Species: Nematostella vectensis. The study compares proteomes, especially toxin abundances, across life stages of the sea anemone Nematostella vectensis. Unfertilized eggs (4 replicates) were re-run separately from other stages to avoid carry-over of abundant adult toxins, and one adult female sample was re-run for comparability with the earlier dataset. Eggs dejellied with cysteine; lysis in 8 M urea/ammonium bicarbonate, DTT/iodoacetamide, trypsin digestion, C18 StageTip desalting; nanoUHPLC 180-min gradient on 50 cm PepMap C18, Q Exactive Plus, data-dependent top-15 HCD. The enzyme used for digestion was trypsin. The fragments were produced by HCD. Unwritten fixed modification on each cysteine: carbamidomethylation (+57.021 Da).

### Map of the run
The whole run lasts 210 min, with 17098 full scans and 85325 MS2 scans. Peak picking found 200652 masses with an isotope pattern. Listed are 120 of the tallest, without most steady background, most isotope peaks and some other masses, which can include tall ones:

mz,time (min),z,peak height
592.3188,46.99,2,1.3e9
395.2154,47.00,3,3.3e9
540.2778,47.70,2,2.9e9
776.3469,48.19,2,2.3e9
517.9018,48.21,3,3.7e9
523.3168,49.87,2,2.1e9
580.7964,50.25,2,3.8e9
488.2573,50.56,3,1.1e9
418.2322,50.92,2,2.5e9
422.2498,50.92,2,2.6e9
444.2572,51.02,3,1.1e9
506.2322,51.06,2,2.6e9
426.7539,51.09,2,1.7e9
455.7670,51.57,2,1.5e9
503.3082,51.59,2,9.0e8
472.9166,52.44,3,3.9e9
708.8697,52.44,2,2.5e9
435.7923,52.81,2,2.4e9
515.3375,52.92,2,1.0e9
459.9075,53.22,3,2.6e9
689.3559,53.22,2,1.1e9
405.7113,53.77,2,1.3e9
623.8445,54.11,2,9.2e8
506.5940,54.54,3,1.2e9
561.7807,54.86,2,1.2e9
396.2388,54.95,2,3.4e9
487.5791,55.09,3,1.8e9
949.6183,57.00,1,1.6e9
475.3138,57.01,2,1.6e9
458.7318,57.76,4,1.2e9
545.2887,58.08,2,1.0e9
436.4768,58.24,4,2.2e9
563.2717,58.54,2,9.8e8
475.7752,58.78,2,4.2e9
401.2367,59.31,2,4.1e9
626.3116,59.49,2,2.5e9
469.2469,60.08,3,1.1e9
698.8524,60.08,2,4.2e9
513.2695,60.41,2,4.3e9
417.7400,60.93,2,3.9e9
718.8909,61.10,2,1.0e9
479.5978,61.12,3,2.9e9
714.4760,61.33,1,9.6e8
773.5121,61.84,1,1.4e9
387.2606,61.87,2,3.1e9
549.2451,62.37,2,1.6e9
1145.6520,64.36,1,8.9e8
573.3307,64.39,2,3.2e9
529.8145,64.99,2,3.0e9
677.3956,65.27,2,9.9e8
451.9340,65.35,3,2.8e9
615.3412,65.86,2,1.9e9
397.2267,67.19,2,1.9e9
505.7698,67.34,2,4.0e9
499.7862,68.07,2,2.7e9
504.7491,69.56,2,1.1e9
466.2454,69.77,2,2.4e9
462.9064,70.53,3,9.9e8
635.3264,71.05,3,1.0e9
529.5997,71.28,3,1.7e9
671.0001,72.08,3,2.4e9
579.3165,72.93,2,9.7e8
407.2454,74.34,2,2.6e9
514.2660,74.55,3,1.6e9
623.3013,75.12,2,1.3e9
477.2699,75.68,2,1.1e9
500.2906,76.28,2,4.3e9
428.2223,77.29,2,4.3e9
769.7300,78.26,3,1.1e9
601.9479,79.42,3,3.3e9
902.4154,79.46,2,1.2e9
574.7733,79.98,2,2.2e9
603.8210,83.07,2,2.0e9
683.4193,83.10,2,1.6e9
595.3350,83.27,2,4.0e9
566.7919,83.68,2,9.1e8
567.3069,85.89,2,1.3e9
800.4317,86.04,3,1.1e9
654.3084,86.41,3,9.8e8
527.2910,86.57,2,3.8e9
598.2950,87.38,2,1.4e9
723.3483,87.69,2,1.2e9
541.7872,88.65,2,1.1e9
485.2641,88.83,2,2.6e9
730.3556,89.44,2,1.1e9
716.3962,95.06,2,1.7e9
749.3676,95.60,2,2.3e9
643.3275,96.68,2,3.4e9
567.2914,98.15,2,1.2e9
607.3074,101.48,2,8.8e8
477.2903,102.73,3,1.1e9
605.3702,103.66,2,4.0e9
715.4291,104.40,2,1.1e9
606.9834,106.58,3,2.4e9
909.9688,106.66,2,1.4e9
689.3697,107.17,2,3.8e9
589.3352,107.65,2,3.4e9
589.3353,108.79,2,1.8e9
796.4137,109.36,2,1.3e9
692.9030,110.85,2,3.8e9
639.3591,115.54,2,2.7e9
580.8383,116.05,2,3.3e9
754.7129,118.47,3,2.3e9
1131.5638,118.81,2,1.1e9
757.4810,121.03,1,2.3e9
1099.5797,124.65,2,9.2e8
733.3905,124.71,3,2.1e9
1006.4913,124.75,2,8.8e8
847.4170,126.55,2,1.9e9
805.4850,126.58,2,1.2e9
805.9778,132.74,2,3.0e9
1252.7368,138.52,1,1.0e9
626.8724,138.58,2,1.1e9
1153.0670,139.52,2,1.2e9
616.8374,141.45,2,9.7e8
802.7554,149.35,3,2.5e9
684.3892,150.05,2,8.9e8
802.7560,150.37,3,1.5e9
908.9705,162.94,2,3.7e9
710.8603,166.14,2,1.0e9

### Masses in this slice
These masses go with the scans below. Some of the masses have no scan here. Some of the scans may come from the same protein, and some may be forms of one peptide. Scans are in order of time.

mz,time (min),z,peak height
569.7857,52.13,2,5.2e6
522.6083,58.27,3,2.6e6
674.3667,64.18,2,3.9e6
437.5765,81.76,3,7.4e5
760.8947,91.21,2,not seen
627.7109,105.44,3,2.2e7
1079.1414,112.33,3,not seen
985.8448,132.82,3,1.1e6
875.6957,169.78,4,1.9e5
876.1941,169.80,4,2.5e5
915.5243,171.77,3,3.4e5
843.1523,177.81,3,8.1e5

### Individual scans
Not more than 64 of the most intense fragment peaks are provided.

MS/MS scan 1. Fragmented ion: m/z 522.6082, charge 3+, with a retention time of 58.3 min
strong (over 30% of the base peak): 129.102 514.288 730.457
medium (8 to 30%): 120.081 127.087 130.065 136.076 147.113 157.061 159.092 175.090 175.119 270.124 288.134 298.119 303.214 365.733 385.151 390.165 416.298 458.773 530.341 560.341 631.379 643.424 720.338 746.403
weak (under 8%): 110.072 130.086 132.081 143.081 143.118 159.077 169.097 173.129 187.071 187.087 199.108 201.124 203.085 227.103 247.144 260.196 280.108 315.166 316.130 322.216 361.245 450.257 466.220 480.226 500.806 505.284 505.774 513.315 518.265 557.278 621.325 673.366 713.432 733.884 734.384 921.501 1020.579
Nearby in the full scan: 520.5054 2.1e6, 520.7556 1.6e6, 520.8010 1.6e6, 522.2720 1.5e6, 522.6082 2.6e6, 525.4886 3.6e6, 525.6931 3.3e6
Suggested sequence: AMKPEYVDAAQTLK picked at isotope +1 [0.99]
Protein: Thioredoxin domain-containing protein (NEMVEDRAFT_v1g104241, A7S4E6)
Interpreted peaks:
m/z 129.102: y1-H2O
m/z 130.086: y1-NH3
m/z 136.076: imm. Y
m/z 147.113: y1
m/z 175.090: a2
m/z 203.085: b2
m/z 260.196: y2
m/z 361.245: y3
m/z 557.278: b5
m/z 560.341: y5
m/z 631.379: y6
m/z 720.338: b6
m/z 746.403: y7

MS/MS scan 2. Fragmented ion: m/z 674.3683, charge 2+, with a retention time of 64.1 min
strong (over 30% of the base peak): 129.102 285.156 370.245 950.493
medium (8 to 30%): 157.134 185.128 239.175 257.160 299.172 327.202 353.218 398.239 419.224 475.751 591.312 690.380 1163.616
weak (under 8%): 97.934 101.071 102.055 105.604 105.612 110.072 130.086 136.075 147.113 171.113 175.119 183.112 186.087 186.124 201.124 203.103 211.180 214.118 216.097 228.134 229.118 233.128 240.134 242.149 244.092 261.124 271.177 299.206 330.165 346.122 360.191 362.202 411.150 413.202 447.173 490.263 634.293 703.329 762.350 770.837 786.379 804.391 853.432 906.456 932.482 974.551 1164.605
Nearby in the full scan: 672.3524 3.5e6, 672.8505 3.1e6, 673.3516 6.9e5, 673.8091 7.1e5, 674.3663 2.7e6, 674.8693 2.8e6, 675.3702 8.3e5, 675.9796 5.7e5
Suggested sequence: LAGGVPYVTAGSQK [0.99]
Protein: Enoyl reductase (ER) domain-containing protein (NEMVEDRAFT_v1g220205, A7T010)
Interpreted peaks:
m/z 101.071: imm. Q
m/z 129.102: y1-H2O
m/z 130.086: y1-NH3
m/z 136.075: imm. Y
m/z 147.113: y1
m/z 157.134: a2
m/z 183.112: int VT-H2O
m/z 185.128: b2
m/z 186.087: int AGG
m/z 201.124: int VT
m/z 214.118: int GGV
m/z 216.097: int SQ
m/z 233.128: int PY-CO
m/z 242.149: b3
m/z 257.160: y2-H2O
m/z 261.124: int PY
m/z 271.177: a4
m/z 285.156: int AGGV
m/z 299.172: b4
m/z 360.191: int VPY
m/z 362.202: y3
m/z 370.245: a5
m/z 398.239: b5
m/z 419.224: y4
m/z 475.751: y9^2
m/z 490.263: y5
m/z 591.312: y6
m/z 690.380: y7
m/z 853.432: y8
m/z 932.482: y9-H2O
m/z 950.493: y9
m/z 1163.616: y12

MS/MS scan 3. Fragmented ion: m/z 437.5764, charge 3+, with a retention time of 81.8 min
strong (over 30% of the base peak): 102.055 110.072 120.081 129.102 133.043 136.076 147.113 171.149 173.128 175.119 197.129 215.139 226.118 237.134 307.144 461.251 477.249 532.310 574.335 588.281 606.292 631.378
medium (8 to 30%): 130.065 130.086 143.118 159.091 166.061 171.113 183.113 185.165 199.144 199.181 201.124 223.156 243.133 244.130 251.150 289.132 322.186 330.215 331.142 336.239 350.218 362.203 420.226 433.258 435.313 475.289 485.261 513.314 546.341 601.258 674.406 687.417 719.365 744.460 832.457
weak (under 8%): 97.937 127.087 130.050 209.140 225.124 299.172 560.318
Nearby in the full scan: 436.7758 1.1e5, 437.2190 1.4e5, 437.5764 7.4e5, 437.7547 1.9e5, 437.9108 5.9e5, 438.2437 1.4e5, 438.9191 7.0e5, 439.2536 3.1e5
Suggested sequence: ELVHIIEGLCK [0.99]
Protein: E3 ubiquitin-protein ligase UBR4 N-terminal domain-containing protein (NEMVEDRAFT_v1g98120, A7RYW7)
Interpreted peaks:
m/z 102.055: a1
m/z 110.072: imm. H
m/z 129.102: y1-H2O
m/z 130.086: y1-NH3
m/z 133.043: imm. C(cam)
m/z 143.118: int GL-CO
m/z 147.113: y1
m/z 171.113: int GL
m/z 209.140: int VH-CO
m/z 215.139: a2
m/z 223.156: int HI-CO
m/z 225.124: b2-H2O
m/z 237.134: int VH
m/z 243.133: b2
m/z 251.150: int HI
m/z 289.132: y2-H2O
m/z 307.144: y2
m/z 331.142: int GLC
m/z 350.218: int LVH
m/z 420.226: y3
m/z 461.251: b4-H2O
m/z 477.249: y4
m/z 485.261: y8^2
m/z 574.335: b5-H2O
m/z 588.281: y5-H2O
m/z 606.292: y5
m/z 687.417: b6-H2O
m/z 719.365: y6
m/z 832.457: y7

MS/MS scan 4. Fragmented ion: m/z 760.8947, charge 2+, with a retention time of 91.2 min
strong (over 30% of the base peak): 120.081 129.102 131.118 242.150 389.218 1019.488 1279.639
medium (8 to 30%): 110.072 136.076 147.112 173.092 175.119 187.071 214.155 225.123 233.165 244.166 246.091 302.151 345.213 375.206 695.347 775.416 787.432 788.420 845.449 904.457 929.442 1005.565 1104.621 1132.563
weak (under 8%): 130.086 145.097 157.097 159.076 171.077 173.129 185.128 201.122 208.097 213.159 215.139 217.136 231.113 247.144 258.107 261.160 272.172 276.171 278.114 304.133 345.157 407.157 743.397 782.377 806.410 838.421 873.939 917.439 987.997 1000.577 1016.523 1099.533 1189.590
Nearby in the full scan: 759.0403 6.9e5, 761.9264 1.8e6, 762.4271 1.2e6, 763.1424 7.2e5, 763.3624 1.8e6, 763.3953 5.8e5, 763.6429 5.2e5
Suggested sequence: no confident match

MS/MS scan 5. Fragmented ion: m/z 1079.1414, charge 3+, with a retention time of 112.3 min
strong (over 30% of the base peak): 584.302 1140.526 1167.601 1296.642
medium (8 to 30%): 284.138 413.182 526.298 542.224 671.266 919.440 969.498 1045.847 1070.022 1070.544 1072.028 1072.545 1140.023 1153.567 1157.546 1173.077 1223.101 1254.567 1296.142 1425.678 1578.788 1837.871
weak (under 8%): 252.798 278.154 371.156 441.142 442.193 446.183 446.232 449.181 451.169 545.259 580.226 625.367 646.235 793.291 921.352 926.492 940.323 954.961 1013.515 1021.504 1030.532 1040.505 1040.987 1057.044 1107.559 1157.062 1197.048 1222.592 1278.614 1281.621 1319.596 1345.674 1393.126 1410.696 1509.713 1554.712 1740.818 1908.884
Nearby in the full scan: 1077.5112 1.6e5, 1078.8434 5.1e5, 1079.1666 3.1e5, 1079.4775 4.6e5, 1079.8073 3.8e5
Suggested sequence: SMMTFMNNPTGDAPWEEEPGSSDVVHLEK [0.99]
Protein: Thioredoxin domain-containing protein (NEMVEDRAFT_v1g104241, A7S4E6)
Interpreted peaks:
m/z 284.138: int PW
m/z 371.156: int PTGD
m/z 413.182: int PWE
m/z 442.193: int PTGDA
m/z 451.169: b4
m/z 526.298: y4
m/z 542.224: int PWEE
m/z 580.226: b5-H2O
m/z 584.302: y11^2
m/z 625.367: y5
m/z 671.266: int PWEEE
m/z 919.440: y16^2
m/z 926.492: y8
m/z 940.323: b8-NH3
m/z 954.961: y17^2
m/z 1013.515: y9
m/z 1040.987: y19^2
m/z 1070.544: y10
m/z 1140.023: y21^2
m/z 1140.526: y21^2 13C
m/z 1167.601: y11
m/z 1197.048: y22^2
m/z 1278.614: y12-H2O
m/z 1296.642: y12
m/z 1319.596: y24^2
m/z 1393.126: y25^2
m/z 1425.678: y13
m/z 1554.712: y14
m/z 1740.818: y15
m/z 1837.871: y16
m/z 1908.884: y17

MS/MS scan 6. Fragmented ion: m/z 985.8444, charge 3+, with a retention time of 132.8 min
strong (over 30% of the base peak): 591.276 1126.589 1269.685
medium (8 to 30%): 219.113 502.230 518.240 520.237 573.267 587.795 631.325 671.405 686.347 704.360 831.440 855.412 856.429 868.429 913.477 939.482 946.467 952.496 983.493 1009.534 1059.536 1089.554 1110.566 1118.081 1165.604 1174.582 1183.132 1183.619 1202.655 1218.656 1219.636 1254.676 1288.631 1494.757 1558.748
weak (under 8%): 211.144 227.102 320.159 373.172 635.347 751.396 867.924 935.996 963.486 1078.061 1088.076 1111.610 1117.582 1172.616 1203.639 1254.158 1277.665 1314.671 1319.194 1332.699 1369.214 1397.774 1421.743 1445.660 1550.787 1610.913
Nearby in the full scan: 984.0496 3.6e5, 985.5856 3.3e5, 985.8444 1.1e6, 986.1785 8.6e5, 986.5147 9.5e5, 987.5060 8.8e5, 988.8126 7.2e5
Suggested sequence: AFTEAAIPHFSSGELKPLIDSILPMDR [0.99]
Protein: Enoyl reductase (ER) domain-containing protein (NEMVEDRAFT_v1g220205, A7T010)
Interpreted peaks:
m/z 211.144: int IP
m/z 219.113: b2
m/z 320.159: b3
m/z 373.172: int TEAA
m/z 502.230: b5-H2O
m/z 518.240: y4
m/z 520.237: b5
m/z 573.267: b6-H2O
m/z 591.276: b6
m/z 631.325: y5
m/z 635.347: y11^2
m/z 686.347: b7-H2O
m/z 704.360: b7
m/z 831.440: y7
m/z 935.996: y17^2
m/z 946.467: y8
m/z 1009.534: y18^2
m/z 1059.536: y9
m/z 1078.061: y19^2
m/z 1117.582: y20-H2O^2
m/z 1118.081: y20-NH3^2
m/z 1126.589: y20^2
m/z 1172.616: y10
m/z 1183.132: y21^2
m/z 1218.656: y22^2
m/z 1219.636: b23^2
m/z 1254.158: y23^2
m/z 1269.685: y11
m/z 1369.214: y25^2
m/z 1397.774: y12
m/z 1445.660: b14
m/z 1558.748: b15

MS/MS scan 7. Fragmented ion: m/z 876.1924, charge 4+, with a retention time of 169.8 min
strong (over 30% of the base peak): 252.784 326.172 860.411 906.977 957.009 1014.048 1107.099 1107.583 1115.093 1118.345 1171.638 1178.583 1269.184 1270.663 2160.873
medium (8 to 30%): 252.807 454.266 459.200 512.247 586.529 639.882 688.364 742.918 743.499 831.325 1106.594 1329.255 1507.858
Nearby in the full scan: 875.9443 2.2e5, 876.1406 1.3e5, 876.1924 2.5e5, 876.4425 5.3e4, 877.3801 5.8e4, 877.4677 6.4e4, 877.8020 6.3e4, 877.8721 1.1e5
Suggested sequence: GMSQSDAATIPEVWLTSFQLLHLLGDIQQGDK picked at isotope +3 [0.40] or GMSQSDAATIPEVWLTSFQ[Deamidated]LLHLLGDIQQGDK picked at isotope +2 [0.15] or something unlisted [0.45]
The extra dalton could be deamidation or an isotope peak.
Protein: Enoyl reductase (ER) domain-containing protein (NEMVEDRAFT_v1g220205, A7T010), if the peptide is right
Interpreted peaks (best match):
m/z 326.172: int PEV
m/z 688.364: y6
m/z 831.325: b9-H2O
m/z 860.411: y8
m/z 957.009: y17^2
m/z 1106.594: y19^2
m/z 1107.099: y19^2 13C
m/z 1269.184: y22^2

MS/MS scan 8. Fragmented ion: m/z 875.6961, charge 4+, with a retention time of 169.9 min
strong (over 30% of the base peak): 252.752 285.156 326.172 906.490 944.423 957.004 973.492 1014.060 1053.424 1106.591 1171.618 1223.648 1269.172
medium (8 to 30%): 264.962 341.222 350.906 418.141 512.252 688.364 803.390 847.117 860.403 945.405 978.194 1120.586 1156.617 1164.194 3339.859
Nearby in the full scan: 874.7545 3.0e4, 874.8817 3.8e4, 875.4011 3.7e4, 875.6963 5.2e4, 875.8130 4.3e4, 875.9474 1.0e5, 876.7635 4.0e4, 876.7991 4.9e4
Suggested sequence: GMSQSDAATIPEVWLTSFQLLHLLGDIQQGDK picked at isotope +1 [0.90]
Protein: Enoyl reductase (ER) domain-containing protein (NEMVEDRAFT_v1g220205, A7T010)
Interpreted peaks:
m/z 326.172: int PEV
m/z 512.252: int PEVW
m/z 688.364: y6
m/z 803.390: y7
m/z 860.403: y8
m/z 906.490: y16^2
m/z 944.423: b10-H2O
m/z 945.405: b10-NH3
m/z 957.004: y17^2
m/z 973.492: y9
m/z 1106.591: y19^2
m/z 1223.648: y11
m/z 1269.172: y22^2

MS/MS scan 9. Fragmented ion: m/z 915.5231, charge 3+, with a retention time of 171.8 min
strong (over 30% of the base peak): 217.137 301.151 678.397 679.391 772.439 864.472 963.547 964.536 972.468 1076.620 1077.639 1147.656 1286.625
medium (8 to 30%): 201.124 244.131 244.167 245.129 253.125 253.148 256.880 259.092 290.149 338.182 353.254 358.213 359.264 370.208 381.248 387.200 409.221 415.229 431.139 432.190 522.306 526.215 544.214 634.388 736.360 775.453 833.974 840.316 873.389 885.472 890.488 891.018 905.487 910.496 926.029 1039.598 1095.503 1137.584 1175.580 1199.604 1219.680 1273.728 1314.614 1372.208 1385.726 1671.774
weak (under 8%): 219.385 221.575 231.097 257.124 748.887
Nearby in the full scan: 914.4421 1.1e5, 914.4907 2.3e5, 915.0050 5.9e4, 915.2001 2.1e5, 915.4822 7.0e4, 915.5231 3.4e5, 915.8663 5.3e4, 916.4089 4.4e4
Suggested sequence: SKAQPFIPIGILGTTAAIVWGVIAYR picked at isotope +2 [0.90]
Protein: HIG1 domain-containing protein (NEMVEDRAFT_v1g88314, A7RP71)
Interpreted peaks:
m/z 244.131: int TAA
m/z 338.182: y2
m/z 358.213: int PFI
m/z 381.248: int IPIG
m/z 409.221: y3
m/z 415.229: b4
m/z 522.306: y4
m/z 678.397: y6
m/z 772.439: b7
m/z 833.974: b17^2
m/z 864.472: y7
m/z 963.547: y8
m/z 1039.598: b10
m/z 1076.620: y9
m/z 1147.656: y10
m/z 1219.680: y23-H2O^2

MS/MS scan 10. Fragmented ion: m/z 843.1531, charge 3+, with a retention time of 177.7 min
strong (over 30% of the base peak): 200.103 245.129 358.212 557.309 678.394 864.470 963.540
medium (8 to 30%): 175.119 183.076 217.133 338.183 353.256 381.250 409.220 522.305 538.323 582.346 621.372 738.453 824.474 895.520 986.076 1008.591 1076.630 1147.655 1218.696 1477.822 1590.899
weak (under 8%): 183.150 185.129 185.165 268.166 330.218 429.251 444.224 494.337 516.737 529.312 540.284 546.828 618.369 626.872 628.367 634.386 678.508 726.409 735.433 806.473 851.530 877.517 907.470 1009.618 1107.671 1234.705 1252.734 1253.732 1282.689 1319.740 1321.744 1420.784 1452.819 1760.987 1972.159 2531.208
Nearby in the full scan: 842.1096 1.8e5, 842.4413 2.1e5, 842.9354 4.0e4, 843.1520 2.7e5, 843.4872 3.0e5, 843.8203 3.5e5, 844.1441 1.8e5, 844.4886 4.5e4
Suggested sequence: AQPFIPIGILGTTAAIVWGVIAYR [0.99]
Protein: HIG1 domain-containing protein (NEMVEDRAFT_v1g88314, A7RP71)
Interpreted peaks:
m/z 175.119: y1
m/z 183.076: b2-NH3
m/z 185.129: int AI
m/z 200.103: b2
m/z 217.133: int PF-CO
m/z 245.129: int PF
m/z 268.166: int PIG
m/z 338.183: y2
m/z 358.212: int PFI
m/z 381.250: int IPIG
m/z 409.220: y3
m/z 444.224: b4
m/z 494.337: int PIGIL
m/z 522.305: y4
m/z 529.312: a5
m/z 540.284: b5-NH3
m/z 557.309: b5
m/z 621.372: y5
m/z 678.394: y6
m/z 824.474: b8
m/z 864.470: y7
m/z 963.540: y8
m/z 986.076: y19^2
m/z 1076.630: y9
m/z 1107.671: b11
m/z 1147.655: y10
m/z 1218.696: y11
m/z 1319.740: y12
m/z 1420.784: y13
m/z 1477.822: y14
m/z 1590.899: y15
m/z 1760.987: y17

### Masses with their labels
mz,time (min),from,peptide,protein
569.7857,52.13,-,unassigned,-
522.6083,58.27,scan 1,AMKPEYVDAAQTLK picked at isotope +1,Thioredoxin domain-containing protein (A7S4E6)
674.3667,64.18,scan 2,LAGGVPYVTAGSQK,Enoyl reductase (ER) domain-containing protein (A7T010)
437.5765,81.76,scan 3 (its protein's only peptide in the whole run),ELVHIIEGLCK,E3 ubiquitin-protein ligase UBR4 N-terminal domain-containing protein (A7RYW7) (rests on one peptide)
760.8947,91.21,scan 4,unassigned,-
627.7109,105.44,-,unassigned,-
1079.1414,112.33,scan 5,SMMTFMNNPTGDAPWEEEPGSSDVVHLEK,Thioredoxin domain-containing protein (A7S4E6)
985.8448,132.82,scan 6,AFTEAAIPHFSSGELKPLIDSILPMDR,Enoyl reductase (ER) domain-containing protein (A7T010)
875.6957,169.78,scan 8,GMSQSDAATIPEVWLTSFQLLHLLGDIQQGDK picked at isotope +1,Enoyl reductase (ER) domain-containing protein (A7T010)
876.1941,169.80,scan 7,GMSQSDAATIPEVWLTSFQLLHLLGDIQQGDK picked at isotope +3 (only a guess),"Enoyl reductase (ER) domain-containing protein (A7T010), if the peptide is right"
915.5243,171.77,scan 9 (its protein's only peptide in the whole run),SKAQPFIPIGILGTTAAIVWGVIAYR picked at isotope +2,HIG1 domain-containing protein (A7RP71) (rests on one peptide)
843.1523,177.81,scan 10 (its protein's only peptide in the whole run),AQPFIPIGILGTTAAIVWGVIAYR,HIG1 domain-containing protein (A7RP71) (rests on one peptide)

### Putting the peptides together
- Scans 1 and 5: 2 peptides of Thioredoxin domain-containing protein (NEMVEDRAFT_v1g104241, A7S4E6). These scans cover residues 95-123 and 275-288 of its 473 residues.
- Scans 2, 6 and 8: 3 peptides of Enoyl reductase (ER) domain-containing protein (NEMVEDRAFT_v1g220205, A7T010). These scans cover residues 111-142, 162-175 and 279-305 of its 334 residues. Scan 7 may belong here too.
- Scans 9 and 10: 2 peptides of HIG1 domain-containing protein (NEMVEDRAFT_v1g88314, A7RP71). These scans cover residues 13-38 of its 85 residues.